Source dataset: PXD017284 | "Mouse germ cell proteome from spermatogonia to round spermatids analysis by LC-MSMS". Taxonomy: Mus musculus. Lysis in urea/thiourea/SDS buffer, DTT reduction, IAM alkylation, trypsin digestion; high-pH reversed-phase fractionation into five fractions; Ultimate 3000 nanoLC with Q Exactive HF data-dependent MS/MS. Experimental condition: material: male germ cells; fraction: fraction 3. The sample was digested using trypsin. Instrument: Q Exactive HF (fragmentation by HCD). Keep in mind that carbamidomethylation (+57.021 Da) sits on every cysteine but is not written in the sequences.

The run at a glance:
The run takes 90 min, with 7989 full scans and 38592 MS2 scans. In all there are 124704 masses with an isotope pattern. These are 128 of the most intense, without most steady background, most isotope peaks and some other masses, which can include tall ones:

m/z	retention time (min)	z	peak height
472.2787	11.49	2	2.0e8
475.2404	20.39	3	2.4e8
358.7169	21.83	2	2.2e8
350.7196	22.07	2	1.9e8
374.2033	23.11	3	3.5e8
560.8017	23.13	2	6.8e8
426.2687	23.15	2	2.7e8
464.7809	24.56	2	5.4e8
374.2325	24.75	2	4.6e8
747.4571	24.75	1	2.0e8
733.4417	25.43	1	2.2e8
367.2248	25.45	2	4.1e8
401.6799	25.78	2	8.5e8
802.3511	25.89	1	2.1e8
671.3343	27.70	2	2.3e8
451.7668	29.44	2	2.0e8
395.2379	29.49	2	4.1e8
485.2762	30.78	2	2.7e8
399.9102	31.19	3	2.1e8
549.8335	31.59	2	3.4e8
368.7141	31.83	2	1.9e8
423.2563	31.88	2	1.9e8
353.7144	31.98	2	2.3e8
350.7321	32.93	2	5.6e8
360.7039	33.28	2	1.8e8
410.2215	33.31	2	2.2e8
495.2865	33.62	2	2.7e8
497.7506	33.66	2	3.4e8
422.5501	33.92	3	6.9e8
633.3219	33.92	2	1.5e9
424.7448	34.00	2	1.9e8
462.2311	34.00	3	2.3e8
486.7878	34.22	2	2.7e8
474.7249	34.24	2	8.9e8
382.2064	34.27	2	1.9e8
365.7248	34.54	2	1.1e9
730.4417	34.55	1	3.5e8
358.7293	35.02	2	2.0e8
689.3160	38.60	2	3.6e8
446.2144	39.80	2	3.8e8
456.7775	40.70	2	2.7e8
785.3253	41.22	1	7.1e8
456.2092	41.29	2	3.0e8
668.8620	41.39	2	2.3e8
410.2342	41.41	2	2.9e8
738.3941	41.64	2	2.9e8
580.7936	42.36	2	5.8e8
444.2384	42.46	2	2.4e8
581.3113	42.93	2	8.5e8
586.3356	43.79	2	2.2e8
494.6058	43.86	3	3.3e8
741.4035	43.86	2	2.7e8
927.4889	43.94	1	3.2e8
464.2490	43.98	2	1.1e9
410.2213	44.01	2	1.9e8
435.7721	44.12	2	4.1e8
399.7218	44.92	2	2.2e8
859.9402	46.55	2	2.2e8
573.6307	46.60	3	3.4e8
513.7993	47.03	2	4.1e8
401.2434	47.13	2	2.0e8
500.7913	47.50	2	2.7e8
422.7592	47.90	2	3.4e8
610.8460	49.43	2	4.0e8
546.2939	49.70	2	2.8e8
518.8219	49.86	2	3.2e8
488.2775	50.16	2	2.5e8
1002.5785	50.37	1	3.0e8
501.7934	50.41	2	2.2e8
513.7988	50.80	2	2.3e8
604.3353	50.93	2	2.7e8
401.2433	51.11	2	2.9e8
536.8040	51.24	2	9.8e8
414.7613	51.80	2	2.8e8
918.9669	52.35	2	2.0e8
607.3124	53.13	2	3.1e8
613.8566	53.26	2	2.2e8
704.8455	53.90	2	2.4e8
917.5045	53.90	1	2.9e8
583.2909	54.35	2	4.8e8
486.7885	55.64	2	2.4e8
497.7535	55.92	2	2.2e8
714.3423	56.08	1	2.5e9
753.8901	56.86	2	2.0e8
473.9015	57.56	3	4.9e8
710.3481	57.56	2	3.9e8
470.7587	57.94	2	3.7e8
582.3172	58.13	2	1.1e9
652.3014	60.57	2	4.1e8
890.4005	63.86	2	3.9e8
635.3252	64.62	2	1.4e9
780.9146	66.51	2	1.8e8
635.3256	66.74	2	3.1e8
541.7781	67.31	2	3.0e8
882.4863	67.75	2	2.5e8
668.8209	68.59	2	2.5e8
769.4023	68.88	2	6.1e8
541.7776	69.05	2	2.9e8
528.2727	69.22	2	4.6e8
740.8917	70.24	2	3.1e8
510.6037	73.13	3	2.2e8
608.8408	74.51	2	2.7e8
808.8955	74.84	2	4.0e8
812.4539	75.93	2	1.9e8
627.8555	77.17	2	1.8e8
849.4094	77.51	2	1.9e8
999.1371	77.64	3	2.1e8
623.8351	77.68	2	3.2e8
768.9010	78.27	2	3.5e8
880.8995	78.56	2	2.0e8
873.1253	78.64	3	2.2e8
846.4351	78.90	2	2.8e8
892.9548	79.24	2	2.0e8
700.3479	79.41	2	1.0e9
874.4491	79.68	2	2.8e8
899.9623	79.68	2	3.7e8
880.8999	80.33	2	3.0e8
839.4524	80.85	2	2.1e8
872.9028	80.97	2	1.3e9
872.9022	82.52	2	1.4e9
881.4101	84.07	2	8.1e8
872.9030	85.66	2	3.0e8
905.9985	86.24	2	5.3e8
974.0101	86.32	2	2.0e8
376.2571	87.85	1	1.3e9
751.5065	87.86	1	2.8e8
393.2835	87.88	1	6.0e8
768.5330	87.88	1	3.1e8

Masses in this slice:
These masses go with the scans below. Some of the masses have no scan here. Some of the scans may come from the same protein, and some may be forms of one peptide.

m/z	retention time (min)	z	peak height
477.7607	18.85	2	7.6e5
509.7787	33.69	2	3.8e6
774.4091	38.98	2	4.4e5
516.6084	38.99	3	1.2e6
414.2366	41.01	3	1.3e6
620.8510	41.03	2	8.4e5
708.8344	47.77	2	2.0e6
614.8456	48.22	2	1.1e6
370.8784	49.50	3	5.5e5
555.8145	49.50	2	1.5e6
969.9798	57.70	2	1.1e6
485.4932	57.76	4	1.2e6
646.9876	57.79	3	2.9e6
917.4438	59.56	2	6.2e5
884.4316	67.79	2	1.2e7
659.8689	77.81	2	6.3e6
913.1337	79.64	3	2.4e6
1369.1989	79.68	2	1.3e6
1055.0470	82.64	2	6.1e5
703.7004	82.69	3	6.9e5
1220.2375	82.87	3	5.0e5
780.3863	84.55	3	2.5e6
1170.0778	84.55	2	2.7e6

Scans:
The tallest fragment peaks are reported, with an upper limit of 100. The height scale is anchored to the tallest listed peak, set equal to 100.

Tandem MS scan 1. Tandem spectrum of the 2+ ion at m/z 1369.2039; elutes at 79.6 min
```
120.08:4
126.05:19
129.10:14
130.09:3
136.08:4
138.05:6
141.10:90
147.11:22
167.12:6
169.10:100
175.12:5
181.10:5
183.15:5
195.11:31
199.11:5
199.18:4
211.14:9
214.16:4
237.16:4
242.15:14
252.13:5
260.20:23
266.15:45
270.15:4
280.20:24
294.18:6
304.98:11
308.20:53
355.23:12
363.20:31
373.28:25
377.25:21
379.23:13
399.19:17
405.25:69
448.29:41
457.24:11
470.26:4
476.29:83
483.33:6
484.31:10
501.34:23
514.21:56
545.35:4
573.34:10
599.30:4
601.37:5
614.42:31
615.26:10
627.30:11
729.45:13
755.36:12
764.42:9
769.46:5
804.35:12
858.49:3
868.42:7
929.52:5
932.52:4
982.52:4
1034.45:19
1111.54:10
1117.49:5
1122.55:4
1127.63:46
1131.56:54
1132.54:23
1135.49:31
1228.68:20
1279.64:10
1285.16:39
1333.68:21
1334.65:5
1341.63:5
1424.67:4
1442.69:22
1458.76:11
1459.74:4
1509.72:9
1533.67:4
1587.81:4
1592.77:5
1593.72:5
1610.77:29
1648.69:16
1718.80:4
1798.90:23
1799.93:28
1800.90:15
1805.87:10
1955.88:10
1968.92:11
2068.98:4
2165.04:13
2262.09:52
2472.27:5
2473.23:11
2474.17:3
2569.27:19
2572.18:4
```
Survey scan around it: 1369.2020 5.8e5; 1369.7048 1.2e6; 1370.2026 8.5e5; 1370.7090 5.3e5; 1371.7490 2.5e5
Peak labels:
147.11: y1
260.20: y2
373.28: y3
501.34: y4
614.42: y5
729.45: y6
858.49: y7
929.52: y8
1127.63: y10
1228.68: y11
1458.76: y13
1587.81: y14
1805.87: y16
1968.92: y17
2165.04: y19
2262.09: y20
1131.56: y20++
2472.27: y22
2569.27: y23
1285.16: y23++
1333.68: y24++
169.10: b2
266.15: b3
363.20: b4
476.29: b5
573.34: b6
769.46: b8
932.52: b9
1279.64: b12
1509.72: b14
1610.77: b15
129.10: y1-H2O
130.09: y1-NH3
483.33: y4-H2O
484.31: y4-NH3
1122.55: y20-H2O++
1592.77: b15-H2O
141.10: a2
448.29: a5
167.12: internal-PP-CO
181.10: internal-TP-H2O
183.15: internal-PL-CO
195.11: internal-PP
199.11: internal-TP
211.14: internal-PL
214.16: internal-IQ-CO
242.15: internal-IQ
252.13: internal-PTA-H2O
270.15: internal-PTA
294.18: internal-PPV
308.20: internal-PPL
355.23: internal-IQL
399.19: internal-PTAE
405.25: internal-PPPL
457.24: internal-PPVY
470.26: internal-DIQL
514.21: internal-PTAED
627.30: internal-PTAEDI
136.08: imm. Y
Leading candidate: APPPLPPVYSMETETPTAEDIQLLK [near certain]
From: Serine/threonine-protein phosphatase 2A 56 kDa regulatory subunit (Ppp2r5d, Q7TNL5)

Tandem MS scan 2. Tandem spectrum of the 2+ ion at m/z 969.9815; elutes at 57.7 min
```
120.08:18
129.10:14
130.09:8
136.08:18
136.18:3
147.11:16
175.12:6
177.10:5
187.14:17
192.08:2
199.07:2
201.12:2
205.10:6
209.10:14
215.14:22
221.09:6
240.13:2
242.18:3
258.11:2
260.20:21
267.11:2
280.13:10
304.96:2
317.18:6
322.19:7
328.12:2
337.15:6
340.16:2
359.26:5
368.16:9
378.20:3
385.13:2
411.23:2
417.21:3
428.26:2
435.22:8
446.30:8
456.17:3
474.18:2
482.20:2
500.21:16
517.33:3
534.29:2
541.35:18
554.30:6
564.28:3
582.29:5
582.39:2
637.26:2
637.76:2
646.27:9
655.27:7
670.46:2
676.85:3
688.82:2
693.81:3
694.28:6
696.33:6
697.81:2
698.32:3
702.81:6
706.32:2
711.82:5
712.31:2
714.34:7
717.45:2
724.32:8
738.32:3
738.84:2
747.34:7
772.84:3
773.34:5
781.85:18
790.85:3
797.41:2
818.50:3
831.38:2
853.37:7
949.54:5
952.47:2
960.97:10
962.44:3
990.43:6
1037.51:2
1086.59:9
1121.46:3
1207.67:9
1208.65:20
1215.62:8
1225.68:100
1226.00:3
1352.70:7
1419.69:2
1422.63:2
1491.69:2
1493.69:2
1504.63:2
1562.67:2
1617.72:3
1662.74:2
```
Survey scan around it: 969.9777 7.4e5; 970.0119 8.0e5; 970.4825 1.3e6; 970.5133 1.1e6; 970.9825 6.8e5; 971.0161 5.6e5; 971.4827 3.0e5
Peak labels:
147.11: y1
260.20: y2
359.26: y3
446.30: y4
517.33: y5
717.45: y7
818.50: y8
949.54: y9
1086.59: y10
1215.62: y11
1352.70: y12
676.85: y12++
797.41: y15++
474.18: b5
724.32: b7
853.37: b8
990.43: b9
1121.46: b10
655.27: b12++
1422.63: b13
711.82: b13++
747.34: b14++
790.85: b15++
129.10: y1-H2O
130.09: y1-NH3
242.18: y2-H2O
199.07: b2-H2O
328.12: b3-H2O
385.13: b4-H2O
456.17: b5-H2O
706.32: b7-H2O
646.27: b12-H2O++
702.81: b13-H2O++
738.32: b14-H2O++
1562.67: b15-H2O
781.85: b15-H2O++
831.38: b16-H2O++
696.33: a7
960.97: prec-H2O++
258.11: internal-EGA
322.19: internal-ALH
Leading candidate: ESEGALHEHMTSLASVLK [near certain]
From: E3 ubiquitin-protein ligase ARIH2 (Arih2, Q9Z1K6)

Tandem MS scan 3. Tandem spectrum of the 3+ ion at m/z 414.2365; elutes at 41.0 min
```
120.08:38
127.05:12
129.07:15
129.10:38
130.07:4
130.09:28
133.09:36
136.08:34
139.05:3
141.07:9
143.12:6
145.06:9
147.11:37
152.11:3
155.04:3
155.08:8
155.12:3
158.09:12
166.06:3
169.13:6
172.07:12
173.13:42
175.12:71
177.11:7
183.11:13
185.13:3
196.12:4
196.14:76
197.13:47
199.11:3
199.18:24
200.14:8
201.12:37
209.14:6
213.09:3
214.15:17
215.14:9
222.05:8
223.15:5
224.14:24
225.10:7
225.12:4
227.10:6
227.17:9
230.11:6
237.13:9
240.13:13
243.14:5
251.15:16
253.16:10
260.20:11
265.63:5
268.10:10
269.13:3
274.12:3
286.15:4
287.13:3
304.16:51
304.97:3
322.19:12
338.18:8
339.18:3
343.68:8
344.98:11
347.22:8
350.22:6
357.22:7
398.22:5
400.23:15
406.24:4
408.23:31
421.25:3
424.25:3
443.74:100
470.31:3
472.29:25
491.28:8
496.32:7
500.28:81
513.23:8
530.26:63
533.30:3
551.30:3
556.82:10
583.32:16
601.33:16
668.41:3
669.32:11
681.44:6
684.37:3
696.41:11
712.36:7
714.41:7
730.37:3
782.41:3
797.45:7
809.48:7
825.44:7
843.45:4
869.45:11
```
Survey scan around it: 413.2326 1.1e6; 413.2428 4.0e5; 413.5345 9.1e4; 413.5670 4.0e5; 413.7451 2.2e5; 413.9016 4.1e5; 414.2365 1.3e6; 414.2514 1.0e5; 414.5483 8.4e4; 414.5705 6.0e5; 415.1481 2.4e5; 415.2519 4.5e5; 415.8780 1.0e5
Peak labels:
175.12: y1
304.16: y2
530.26: y4
265.63: y4++
343.68: y5++
400.23: y6++
443.74: y7++
500.28: y8++
556.82: y9++
158.09: y1-NH3
286.15: y2-H2O
287.13: y2-NH3
513.23: y4-NH3
782.41: y6-NH3
869.45: y7-NH3
491.28: y8-H2O++
224.14: b2-H2O
225.12: b2-NH3
424.25: b4-H2O
347.22: b6-H2O++
214.15: a2
408.23: prec-H2O+++
357.22: internal-SLR
470.31: internal-LSLR
Leading candidate: QLLSLRPEER [near certain]
From: ATP-dependent DNA helicase Q4 (Recql4, Q75NR7)

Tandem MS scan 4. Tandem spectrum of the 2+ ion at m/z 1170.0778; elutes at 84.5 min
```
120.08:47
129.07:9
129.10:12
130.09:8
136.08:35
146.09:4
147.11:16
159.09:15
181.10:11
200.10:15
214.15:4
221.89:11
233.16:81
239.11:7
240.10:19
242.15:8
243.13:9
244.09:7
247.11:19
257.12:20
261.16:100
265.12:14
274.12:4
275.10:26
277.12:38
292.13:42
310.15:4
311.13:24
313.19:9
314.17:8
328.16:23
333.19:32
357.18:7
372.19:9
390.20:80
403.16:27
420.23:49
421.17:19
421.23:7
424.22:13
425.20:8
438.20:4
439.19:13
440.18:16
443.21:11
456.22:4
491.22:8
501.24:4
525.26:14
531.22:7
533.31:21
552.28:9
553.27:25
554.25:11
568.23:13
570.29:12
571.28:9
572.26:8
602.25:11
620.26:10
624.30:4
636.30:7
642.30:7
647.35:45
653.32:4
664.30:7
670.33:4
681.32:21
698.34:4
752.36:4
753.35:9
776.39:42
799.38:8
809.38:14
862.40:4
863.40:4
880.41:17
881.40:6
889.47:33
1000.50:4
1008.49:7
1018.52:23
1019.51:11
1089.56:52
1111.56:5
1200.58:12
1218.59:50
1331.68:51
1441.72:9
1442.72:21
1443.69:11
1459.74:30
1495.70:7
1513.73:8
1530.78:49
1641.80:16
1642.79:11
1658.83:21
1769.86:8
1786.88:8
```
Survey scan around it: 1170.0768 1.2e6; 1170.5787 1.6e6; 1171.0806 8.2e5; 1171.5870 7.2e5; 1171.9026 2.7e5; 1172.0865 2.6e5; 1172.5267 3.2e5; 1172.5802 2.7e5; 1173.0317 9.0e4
Peak labels:
147.11: y1
333.19: y2
533.31: y4
647.35: y5
776.39: y6
889.47: y7
1018.52: y8
1089.56: y9
1218.59: y10
1331.68: y11
1459.74: y12
1530.78: y13
1658.83: y14
1786.88: y15
261.16: b2
390.20: b3
553.27: b4
681.32: b5
809.38: b6
880.41: b7
129.10: y1-H2O
130.09: y1-NH3
1200.58: y10-H2O
1441.72: y12-H2O
1442.72: y12-NH3
1641.80: y14-NH3
1769.86: y15-NH3
372.19: b3-H2O
664.30: b5-NH3
233.16: a2
200.10: internal-QA
214.15: internal-QL-CO
242.15: internal-QL
243.13: internal-LE
244.09: internal-EN
257.12: internal-QQ
274.12: internal-SW
277.12: internal-FE
292.13: internal-YQ
313.19: internal-AQL
314.17: internal-LEA
328.16: internal-QQA
357.18: internal-IEN
403.16: internal-EYQ-H2O
421.17: internal-EYQ
440.18: internal-FEY
443.21: internal-LEAE
456.22: internal-QQAQ
491.22: internal-YQQA
568.23: internal-FEYQ
120.08: imm. F
136.08: imm. Y
159.09: imm. W
Leading candidate: LFEYQQAQLEAEIENLSWK [near certain]
From: E3 ubiquitin-protein ligase ARIH2 (Arih2, Q9Z1K6)

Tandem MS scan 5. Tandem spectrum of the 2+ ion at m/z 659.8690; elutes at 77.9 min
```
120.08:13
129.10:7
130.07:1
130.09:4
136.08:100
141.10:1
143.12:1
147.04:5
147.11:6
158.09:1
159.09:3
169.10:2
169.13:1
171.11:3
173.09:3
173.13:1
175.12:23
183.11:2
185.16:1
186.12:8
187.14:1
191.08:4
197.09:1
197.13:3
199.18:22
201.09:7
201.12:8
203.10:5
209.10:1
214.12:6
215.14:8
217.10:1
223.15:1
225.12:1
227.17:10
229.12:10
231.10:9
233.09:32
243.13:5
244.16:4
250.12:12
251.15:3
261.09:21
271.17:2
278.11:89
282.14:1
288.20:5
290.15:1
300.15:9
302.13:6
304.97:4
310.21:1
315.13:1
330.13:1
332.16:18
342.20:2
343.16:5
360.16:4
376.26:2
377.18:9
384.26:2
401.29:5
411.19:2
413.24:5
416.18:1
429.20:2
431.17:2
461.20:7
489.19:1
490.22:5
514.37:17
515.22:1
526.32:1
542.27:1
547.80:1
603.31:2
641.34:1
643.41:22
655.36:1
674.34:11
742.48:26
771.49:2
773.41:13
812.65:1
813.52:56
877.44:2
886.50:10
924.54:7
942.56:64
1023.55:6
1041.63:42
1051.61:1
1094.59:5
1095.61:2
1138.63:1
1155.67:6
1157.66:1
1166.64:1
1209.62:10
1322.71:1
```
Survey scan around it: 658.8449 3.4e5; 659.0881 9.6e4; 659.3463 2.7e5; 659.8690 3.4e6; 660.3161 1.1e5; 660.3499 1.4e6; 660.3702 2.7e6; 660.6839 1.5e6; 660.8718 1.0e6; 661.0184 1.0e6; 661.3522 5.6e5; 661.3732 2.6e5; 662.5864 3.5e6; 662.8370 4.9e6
Peak labels:
175.12: y1
288.20: y2
401.29: y3
514.37: y4
643.41: y5
742.48: y6
813.52: y7
942.56: y8
1041.63: y9
1155.67: y10
278.11: b2
377.18: b3
158.09: y1-NH3
271.17: y2-NH3
384.26: y3-NH3
924.54: y8-H2O
261.09: b2-NH3
360.16: b3-NH3
489.19: b4-NH3
250.12: a2
143.12: internal-AV-CO
171.11: internal-AV
173.09: internal-EA-CO
186.12: internal-NV-CO
201.09: internal-EA
201.12: internal-VE-CO
214.12: internal-NV
215.14: internal-EL-CO
225.12: internal-EL-H2O
229.12: internal-VE
243.13: internal-EL
282.14: internal-VEA-H2O
300.15: internal-VEA
342.20: internal-VEL
343.16: internal-NVE
413.24: internal-AVEL
429.20: internal-EAVE
136.08: imm. Y
Leading candidate: YNVEAVELLIR [near certain]
From: CCR4-NOT transcription complex subunit 1 (Cnot1, Q6ZQ08)
Likely interfering peptide: ILTEAEIDAHLVALAERD/3 at m/z 660.35, with b2 227.17, y2 290.15, y4 490.22, y5 603.31, y6 674.34, y7 773.41, y8 886.50, y9 1023.55, y10 1094.59, y11 1209.62

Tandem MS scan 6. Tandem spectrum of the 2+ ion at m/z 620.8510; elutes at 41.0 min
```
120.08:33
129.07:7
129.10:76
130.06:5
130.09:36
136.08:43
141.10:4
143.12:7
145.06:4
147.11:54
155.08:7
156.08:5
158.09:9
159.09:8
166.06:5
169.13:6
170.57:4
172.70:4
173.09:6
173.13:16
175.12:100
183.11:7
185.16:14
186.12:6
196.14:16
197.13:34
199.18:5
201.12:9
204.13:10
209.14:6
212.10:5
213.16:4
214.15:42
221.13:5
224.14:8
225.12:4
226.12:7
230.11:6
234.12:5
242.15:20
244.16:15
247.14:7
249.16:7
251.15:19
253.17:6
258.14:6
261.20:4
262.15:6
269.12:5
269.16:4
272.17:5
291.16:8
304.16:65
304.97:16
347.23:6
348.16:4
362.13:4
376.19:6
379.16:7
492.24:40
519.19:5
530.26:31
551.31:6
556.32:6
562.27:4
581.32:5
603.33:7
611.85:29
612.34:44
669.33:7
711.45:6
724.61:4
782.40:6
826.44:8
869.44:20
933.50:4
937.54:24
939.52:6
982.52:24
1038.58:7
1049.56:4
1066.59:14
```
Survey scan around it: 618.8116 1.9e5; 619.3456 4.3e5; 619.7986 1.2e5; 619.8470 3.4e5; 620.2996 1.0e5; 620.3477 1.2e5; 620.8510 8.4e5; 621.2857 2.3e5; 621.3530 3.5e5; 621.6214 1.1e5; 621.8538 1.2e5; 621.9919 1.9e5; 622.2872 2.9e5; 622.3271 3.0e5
The same neutral mass as scan 3, in a different charge state and at about the same time. Recurring here: that scan's y1, y2 and y4.
Peak labels:
175.12: y1
304.16: y2
530.26: y4
242.15: b2
711.45: b6
937.54: b8
1066.59: b9
158.09: y1-NH3
669.33: y5-NH3
869.44: y7-NH3
982.52: y8-NH3
224.14: b2-H2O
225.12: b2-NH3
1049.56: b9-NH3
214.15: a2
611.85: prec-H2O++
612.34: prec-NH3++
Leading candidate: QLLSLRPEER [very likely]
From: ATP-dependent DNA helicase Q4 (Recql4, Q75NR7)

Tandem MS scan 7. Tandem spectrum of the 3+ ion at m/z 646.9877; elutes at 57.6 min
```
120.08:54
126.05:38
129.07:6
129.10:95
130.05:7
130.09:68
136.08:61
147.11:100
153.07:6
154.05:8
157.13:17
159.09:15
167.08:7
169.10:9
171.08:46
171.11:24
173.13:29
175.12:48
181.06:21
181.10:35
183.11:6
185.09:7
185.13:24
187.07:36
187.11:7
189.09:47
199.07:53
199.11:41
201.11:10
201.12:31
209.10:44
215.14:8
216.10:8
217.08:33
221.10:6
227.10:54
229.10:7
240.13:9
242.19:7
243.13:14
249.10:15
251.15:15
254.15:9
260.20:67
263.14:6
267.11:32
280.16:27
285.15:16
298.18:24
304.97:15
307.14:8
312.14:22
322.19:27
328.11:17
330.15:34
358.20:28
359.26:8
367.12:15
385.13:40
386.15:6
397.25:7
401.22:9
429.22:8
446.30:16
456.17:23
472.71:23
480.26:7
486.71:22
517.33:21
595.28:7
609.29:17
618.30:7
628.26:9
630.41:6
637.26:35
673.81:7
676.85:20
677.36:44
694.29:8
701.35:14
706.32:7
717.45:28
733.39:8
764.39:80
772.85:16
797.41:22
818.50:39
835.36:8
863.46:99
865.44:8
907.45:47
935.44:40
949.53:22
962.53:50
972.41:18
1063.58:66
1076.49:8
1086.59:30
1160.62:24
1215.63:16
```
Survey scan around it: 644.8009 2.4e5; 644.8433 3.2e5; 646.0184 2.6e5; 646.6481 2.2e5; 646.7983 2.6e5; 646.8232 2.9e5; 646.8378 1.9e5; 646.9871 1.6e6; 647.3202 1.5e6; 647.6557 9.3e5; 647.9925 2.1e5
The same neutral mass as scan 2, at another charge and at about the same time. Recurring here: scan 2's y5, y7, y8, y9, y10, y11, y12++ and y15++.
Peak labels:
147.11: y1
260.20: y2
359.26: y3
446.30: y4
517.33: y5
630.41: y6
717.45: y7
818.50: y8
949.53: y9
1086.59: y10
1215.63: y11
676.85: y12++
733.39: y13++
797.41: y15++
217.08: b2
129.10: y1-H2O
130.09: y1-NH3
242.19: y2-H2O
215.14: y4-NH3++
199.07: b2-H2O
328.11: b3-H2O
385.13: b4-H2O
456.17: b5-H2O
706.32: b7-H2O
835.36: b8-H2O
972.41: b9-H2O
486.71: b9-H2O++
189.09: a2
322.19: internal-ALH
Leading candidate: ESEGALHEHMTSLASVLK [near certain]
From: E3 ubiquitin-protein ligase ARIH2 (Arih2, Q9Z1K6)
Likely interfering peptide: MPTVVSPELYR/2 at m/z 646.34, with y1 175.12, b2 229.10, b3 330.15, b4 429.22, y5 677.36, y6 764.39, y7 863.46, y8 962.53, y9 1063.58

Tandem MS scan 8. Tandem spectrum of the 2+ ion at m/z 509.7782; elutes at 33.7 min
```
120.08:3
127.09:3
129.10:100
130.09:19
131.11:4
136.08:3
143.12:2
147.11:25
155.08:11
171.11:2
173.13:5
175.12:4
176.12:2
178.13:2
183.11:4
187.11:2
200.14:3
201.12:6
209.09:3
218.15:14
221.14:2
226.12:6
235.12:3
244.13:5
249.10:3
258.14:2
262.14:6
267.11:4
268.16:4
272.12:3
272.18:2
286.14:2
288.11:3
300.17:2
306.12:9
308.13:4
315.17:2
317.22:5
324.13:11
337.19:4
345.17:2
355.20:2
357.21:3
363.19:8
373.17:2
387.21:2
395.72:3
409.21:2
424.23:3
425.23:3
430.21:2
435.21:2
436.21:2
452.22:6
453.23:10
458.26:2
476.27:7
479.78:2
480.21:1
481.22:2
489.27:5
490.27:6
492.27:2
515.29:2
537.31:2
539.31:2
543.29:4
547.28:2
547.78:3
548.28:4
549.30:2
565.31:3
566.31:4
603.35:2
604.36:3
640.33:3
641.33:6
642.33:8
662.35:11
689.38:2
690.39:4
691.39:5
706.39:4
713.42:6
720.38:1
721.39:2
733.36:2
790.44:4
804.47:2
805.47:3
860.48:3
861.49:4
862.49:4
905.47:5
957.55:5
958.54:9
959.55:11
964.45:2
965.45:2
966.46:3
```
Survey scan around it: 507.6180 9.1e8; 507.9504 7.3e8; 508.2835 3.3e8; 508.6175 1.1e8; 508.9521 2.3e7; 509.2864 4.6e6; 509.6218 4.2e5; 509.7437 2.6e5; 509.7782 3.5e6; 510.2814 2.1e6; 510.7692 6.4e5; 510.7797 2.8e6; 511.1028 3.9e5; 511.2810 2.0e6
Peak labels:
147.11: y1
262.14: y2
363.19: y3
476.27: y4
662.35: y5
790.44: y6
395.72: y6++
905.47: y7
357.21: b3
543.29: b4
129.10: y1-H2O
130.09: y1-NH3
244.13: y2-H2O
458.26: y4-H2O
387.21: y6-NH3++
201.12: a2
515.29: a4
430.21: internal-DKW
Leading candidate: LDKWLTDK [near certain]
From: CCR4-NOT transcription complex subunit 1 (Cnot1, Q6ZQ08)

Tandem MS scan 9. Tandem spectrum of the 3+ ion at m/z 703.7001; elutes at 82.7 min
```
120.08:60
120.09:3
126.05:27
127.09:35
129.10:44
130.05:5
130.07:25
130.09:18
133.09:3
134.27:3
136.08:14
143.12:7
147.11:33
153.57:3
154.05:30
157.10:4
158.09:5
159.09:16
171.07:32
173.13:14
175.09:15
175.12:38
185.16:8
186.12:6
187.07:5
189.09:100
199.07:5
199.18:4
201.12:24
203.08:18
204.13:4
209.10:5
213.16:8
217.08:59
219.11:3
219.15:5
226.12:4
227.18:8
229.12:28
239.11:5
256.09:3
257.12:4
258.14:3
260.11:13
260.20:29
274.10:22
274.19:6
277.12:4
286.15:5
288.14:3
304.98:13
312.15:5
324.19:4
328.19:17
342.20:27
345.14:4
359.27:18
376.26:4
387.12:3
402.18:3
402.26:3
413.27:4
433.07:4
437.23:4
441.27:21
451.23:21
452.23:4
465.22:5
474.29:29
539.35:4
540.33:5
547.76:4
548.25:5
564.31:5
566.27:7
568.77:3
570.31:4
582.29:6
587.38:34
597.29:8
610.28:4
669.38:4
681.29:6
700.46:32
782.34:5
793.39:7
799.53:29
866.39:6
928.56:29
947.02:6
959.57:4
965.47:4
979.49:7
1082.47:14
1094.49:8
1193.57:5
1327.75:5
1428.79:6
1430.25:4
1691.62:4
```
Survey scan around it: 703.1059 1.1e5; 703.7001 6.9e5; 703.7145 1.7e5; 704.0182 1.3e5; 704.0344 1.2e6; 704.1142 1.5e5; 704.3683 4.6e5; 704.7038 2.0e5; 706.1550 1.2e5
Peak labels:
147.11: y1
260.20: y2
359.27: y3
474.29: y4
587.38: y5
700.46: y6
799.53: y7
928.56: y8
1327.75: y11
1428.79: y12
947.02: y17++
217.08: b2
274.10: b3
345.14: b4
681.29: b7
782.34: b8
1082.47: b10
129.10: y1-H2O
130.09: y1-NH3
199.07: b2-H2O
256.09: b3-H2O
189.09: a2
257.12: internal-GAQ
324.19: internal-EVL-H2O
328.19: internal-VEV
342.20: internal-EVL
441.27: internal-VEVL
159.09: imm. W
Leading candidate: SEGAQAHTWNVEVLIDVLK [near certain]
From: CCR4-NOT transcription complex subunit 1 (Cnot1, Q6ZQ08)

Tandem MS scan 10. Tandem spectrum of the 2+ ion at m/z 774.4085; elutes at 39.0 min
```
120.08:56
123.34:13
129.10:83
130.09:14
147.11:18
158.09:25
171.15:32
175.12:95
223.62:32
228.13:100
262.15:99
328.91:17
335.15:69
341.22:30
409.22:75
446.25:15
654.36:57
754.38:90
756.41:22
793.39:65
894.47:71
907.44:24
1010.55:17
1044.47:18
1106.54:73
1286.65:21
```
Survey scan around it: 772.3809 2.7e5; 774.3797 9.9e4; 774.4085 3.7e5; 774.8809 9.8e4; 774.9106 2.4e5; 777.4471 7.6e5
Peak labels:
175.12: y1
262.15: y2
894.47: y8
1106.54: y10
654.36: b6
1010.55: b10
158.09: y1-NH3
171.15: a2
120.08: imm. F
Leading candidate: VVSRPDGTVVFESR [very likely]
From: Protein strawberry notch homolog 2 (Sbno2, Q7TNB8)

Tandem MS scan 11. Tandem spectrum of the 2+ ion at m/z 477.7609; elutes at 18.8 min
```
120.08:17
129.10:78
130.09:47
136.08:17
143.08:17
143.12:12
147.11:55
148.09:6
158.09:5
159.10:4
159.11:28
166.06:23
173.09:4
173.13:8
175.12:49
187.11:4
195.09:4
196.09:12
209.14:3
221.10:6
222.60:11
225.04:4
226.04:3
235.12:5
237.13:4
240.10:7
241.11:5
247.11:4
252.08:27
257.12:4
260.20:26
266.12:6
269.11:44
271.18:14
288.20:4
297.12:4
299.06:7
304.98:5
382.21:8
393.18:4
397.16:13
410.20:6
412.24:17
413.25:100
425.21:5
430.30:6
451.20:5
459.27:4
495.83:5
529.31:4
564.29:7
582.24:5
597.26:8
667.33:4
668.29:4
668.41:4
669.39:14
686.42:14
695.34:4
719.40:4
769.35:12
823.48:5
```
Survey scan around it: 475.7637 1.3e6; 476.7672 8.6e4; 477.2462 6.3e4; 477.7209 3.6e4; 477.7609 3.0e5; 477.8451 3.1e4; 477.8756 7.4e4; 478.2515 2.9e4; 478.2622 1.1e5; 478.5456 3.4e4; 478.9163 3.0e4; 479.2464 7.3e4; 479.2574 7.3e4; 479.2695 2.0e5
Peak labels:
147.11: y1
260.20: y2
430.30: y4
686.42: y6
823.48: y7
412.24: y7++
269.11: b2
397.16: b3
582.24: b5
695.34: b6
129.10: y1-H2O
130.09: y1-NH3
669.39: y6-NH3
241.11: a2
667.33: a6
451.20: internal-HQQG
Leading candidate: MHQQGILK [near certain]
From: CCR4-NOT transcription complex subunit 1 (Cnot1, Q6ZQ08)

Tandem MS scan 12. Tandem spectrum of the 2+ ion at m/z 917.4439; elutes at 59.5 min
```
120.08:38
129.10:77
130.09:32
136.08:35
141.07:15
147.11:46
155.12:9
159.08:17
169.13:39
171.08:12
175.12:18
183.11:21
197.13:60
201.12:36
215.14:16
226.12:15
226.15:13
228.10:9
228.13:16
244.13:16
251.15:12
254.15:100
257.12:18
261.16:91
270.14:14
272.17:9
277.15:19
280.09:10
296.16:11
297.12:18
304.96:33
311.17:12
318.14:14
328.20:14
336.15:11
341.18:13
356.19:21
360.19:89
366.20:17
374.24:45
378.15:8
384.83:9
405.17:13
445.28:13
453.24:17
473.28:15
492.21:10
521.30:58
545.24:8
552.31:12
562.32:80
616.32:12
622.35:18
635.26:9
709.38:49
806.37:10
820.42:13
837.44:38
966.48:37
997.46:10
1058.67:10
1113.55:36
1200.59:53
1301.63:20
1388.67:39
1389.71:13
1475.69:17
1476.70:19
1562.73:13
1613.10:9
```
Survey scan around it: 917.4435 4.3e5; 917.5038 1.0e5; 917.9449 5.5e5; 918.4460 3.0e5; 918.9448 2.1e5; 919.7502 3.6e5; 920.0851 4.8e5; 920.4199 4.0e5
Peak labels:
147.11: y1
261.16: y2
374.24: y3
521.30: y4
622.35: y5
709.38: y6
837.44: y7
966.48: y8
1113.55: y9
1200.59: y10
1301.63: y11
1388.67: y12
1475.69: y13
1562.73: y14
159.08: b2
997.46: b10
129.10: y1-H2O
130.09: y1-NH3
244.13: y2-NH3
820.42: y7-NH3
141.07: b2-H2O
254.15: b3-H2O
341.18: b4-H2O
183.11: internal-LS-H2O
197.13: internal-TL-H2O
201.12: internal-LS
215.14: internal-TL
228.13: internal-LN
318.14: internal-TSF-H2O
336.15: internal-TSF
405.17: internal-FEQ
120.08: imm. F
1476.70: y13 M+1
Leading candidate: GTLSSSTSFEQSTFLNK [near certain]
From: Ligand-dependent nuclear receptor-interacting factor 1 (Lrif1, Q8CDD9)

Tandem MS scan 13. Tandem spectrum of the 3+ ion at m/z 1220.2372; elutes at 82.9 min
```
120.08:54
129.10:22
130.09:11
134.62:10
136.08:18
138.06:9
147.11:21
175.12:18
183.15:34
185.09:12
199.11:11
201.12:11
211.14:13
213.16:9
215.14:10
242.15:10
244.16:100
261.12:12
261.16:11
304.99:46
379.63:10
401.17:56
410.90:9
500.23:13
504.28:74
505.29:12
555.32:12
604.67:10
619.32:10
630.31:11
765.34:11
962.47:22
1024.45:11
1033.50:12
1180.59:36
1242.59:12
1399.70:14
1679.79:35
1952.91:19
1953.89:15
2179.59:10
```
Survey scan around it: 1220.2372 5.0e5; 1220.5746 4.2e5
Peak labels:
147.11: y1
244.16: y2
504.28: y4
962.47: y8
1033.50: y9
1180.59: y10
1679.79: y15
215.14: b2
630.31: b6
129.10: y1-H2O
130.09: y1-NH3
183.15: internal-PL-CO
199.11: internal-PT
211.14: internal-PL
242.15: internal-QI
261.12: internal-PY
261.16: internal-FL
401.17: internal-PTSD
500.23: internal-PTSDV
765.34: internal-PYFLED
120.08: imm. F
136.08: imm. Y
Leading candidate: ITSEQAMQDPYFLEDPLPTSDVFAGCQIPYPK picked at isotope +1 [very likely]
From: Cyclin-dependent kinase 8 (Cdk8, Q8R3L8)

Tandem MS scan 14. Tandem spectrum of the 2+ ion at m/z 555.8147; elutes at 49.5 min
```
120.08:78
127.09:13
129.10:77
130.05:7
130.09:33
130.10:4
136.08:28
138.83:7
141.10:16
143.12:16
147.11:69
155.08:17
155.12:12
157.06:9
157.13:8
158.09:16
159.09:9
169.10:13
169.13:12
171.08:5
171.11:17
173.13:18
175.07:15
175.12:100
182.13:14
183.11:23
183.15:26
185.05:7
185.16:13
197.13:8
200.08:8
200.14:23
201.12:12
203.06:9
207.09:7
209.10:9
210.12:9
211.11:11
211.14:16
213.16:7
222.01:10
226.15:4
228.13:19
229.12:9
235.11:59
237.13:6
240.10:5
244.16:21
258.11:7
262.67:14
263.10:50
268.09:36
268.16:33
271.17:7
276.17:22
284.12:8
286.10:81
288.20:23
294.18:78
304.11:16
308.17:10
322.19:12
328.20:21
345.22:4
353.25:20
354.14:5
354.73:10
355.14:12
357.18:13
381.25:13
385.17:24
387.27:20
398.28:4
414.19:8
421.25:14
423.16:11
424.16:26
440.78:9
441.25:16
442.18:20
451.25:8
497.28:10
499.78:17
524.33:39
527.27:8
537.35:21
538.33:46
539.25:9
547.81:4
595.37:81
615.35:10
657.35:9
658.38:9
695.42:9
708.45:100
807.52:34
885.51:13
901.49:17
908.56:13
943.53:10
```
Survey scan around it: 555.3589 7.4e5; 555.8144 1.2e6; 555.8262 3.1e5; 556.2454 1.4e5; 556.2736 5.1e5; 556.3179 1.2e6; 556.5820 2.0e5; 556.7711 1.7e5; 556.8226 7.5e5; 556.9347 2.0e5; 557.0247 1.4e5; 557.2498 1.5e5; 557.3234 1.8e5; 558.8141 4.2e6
Peak labels:
175.12: y1
288.20: y2
387.27: y3
524.33: y4
595.37: y5
708.45: y6
354.73: y6++
807.52: y7
908.56: y8
203.06: b2
304.11: b3
158.09: y1-NH3
271.17: y2-NH3
185.05: b2-H2O
286.10: b3-H2O
385.17: b4-H2O
175.07: a2
308.17: internal-AHV
322.19: internal-LAH
421.25: internal-VLAH
Leading candidate: DSTVLAHVLR [near certain]
From: Cytoplasmic tRNA 2-thiolation protein 1 (Ctu1, Q99J10)

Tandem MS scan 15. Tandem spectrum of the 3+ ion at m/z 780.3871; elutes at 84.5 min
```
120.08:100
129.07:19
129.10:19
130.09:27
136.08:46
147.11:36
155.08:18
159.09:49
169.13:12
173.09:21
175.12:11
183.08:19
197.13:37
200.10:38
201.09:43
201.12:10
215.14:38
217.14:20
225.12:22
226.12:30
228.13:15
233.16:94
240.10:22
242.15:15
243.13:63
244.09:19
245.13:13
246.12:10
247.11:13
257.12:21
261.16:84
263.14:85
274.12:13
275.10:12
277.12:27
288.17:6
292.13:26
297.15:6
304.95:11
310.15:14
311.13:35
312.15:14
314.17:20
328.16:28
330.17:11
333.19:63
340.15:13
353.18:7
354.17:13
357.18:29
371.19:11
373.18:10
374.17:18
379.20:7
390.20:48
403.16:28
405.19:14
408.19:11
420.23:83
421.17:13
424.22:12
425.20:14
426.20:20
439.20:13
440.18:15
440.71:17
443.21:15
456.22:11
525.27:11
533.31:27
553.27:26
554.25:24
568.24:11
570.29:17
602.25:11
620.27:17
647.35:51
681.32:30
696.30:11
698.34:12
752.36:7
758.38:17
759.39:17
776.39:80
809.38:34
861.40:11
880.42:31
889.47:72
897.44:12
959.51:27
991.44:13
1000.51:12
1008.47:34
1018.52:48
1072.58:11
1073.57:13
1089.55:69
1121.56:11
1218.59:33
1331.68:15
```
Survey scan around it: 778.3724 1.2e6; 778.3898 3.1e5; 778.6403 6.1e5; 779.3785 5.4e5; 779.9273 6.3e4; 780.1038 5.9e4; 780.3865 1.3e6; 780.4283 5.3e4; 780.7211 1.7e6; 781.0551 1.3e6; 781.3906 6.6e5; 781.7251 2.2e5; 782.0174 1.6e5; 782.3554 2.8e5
Same neutral mass as scan 4, at another charge and at about the same time. Recurring here: scan 4's y4, y5, y6, y7, y8, y9, y10 and y11.
Peak labels:
147.11: y1
333.19: y2
420.23: y3
533.31: y4
647.35: y5
776.39: y6
889.47: y7
1018.52: y8
1089.55: y9
1218.59: y10
1331.68: y11
261.16: b2
390.20: b3
553.27: b4
681.32: b5
809.38: b6
880.42: b7
1008.47: b8
1121.56: b9
129.10: y1-H2O
130.09: y1-NH3
758.38: y6-H2O
1000.51: y8-H2O
991.44: b8-NH3
233.16: a2
525.27: a4
173.09: internal-EA-CO
183.08: internal-EA-H2O
200.10: internal-QA
201.09: internal-EA
201.12: internal-LS
215.14: internal-LE-CO
225.12: internal-LE-H2O
228.13: internal-NL
242.15: internal-QL
243.13: internal-LE
244.09: internal-EN
246.12: internal-SW-CO
257.12: internal-QQ
274.12: internal-SW
277.12: internal-FE
292.13: internal-YQ
314.17: internal-LEA
328.16: internal-QQA
353.18: internal-QLE-H2O
357.18: internal-IEN
371.19: internal-QLE
403.16: internal-EYQ-H2O
421.17: internal-EYQ
440.18: internal-FEY
443.21: internal-LEAE
456.22: internal-QQAQ
568.24: internal-FEYQ
120.08: imm. F
136.08: imm. Y
159.09: imm. W
Leading candidate: LFEYQQAQLEAEIENLSWK [near certain]
From: E3 ubiquitin-protein ligase ARIH2 (Arih2, Q9Z1K6)

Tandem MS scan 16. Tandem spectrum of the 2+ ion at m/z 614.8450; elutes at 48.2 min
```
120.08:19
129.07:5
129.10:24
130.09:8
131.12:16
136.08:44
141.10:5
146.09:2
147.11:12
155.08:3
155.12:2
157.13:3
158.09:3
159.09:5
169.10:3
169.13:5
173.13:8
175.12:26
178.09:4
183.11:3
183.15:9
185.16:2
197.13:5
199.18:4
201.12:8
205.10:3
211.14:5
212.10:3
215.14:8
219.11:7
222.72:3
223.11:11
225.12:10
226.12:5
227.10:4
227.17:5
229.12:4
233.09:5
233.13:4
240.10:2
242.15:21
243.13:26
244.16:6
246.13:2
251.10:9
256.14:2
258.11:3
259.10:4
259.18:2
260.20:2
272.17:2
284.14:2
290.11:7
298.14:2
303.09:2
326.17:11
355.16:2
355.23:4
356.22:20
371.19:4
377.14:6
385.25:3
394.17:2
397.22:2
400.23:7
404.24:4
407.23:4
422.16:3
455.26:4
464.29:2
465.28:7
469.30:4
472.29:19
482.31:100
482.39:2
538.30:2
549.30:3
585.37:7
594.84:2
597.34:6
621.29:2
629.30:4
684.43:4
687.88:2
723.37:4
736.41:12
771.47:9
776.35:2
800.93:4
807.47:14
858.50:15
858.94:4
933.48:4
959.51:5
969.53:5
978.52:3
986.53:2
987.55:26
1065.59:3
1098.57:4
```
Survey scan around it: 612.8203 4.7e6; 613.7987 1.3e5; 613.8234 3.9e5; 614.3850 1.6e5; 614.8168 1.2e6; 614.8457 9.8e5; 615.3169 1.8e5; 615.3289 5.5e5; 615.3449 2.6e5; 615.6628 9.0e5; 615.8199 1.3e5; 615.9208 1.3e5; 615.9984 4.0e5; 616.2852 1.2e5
Peak labels:
175.12: y1
472.29: y4
585.37: y5
684.43: y6
771.47: y7
858.50: y8
987.55: y9
242.15: b2
371.19: b3
158.09: y1-NH3
455.26: y4-NH3
969.53: y9-H2O
1098.57: y10-NH3
549.30: y10-H2O++
225.12: b2-NH3
Leading candidate: LQESSVIPLSR [near certain]
From: 8-oxo-dGDP phosphatase NUDT18 (Nudt18, Q3U2V3)
Likely interfering peptide: YSGNPLDPPLR/2 at m/z 614.82, with b2 251.10, y3 385.25, b4 422.16, y4 482.31, y5 597.34, y7 807.47

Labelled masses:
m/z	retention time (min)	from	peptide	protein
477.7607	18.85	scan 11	MHQQGILK	Cnot1
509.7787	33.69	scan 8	LDKWLTDK	Cnot1
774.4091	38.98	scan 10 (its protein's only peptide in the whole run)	VVSRPDGTVVFESR	Sbno2 (rests on one peptide)
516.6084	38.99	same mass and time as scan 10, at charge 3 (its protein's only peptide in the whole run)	VVSRPDGTVVFESR	Sbno2 (rests on one peptide)
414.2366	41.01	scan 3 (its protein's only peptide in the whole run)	QLLSLRPEER	Recql4 (rests on one peptide)
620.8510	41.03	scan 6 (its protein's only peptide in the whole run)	QLLSLRPEER	Recql4 (rests on one peptide)
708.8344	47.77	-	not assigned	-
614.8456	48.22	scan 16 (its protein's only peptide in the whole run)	LQESSVIPLSR	Nudt18 (rests on one peptide)
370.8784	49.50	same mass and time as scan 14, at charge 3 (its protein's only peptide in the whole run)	DSTVLAHVLR	Ctu1 (rests on one peptide)
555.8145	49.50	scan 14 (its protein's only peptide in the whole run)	DSTVLAHVLR	Ctu1 (rests on one peptide)
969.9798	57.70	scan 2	ESEGALHEHMTSLASVLK	Arih2
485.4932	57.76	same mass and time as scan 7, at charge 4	ESEGALHEHMTSLASVLK	Arih2
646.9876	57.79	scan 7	ESEGALHEHMTSLASVLK	Arih2
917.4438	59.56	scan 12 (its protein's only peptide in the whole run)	GTLSSSTSFEQSTFLNK	Lrif1 (rests on one peptide)
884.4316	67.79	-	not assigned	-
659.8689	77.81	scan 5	YNVEAVELLIR	Cnot1
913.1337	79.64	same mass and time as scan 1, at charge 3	APPPLPPVYSMETETPTAEDIQLLK	Ppp2r5d
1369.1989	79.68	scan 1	APPPLPPVYSMETETPTAEDIQLLK	Ppp2r5d
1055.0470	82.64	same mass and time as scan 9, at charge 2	SEGAQAHTWNVEVLIDVLK	Cnot1
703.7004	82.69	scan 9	SEGAQAHTWNVEVLIDVLK	Cnot1
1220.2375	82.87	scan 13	ITSEQAMQDPYFLEDPLPTSDVFAGCQIPYPK picked at isotope +1	Cdk8
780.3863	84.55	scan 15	LFEYQQAQLEAEIENLSWK	Arih2
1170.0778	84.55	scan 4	LFEYQQAQLEAEIENLSWK	Arih2

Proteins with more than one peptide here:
- Scans 2, 4, 7 and 15: 2 peptides of E3 ubiquitin-protein ligase ARIH2 (Arih2, Q9Z1K6). These scans cover residues 67-84 and 441-459 of its 492 residues.
- Scans 5, 8, 9 and 11: 4 peptides of CCR4-NOT transcription complex subunit 1 (Cnot1, Q6ZQ08). These scans cover residues 328-346, 597-604, 1722-1732 and 1882-1889 of its 2375 residues.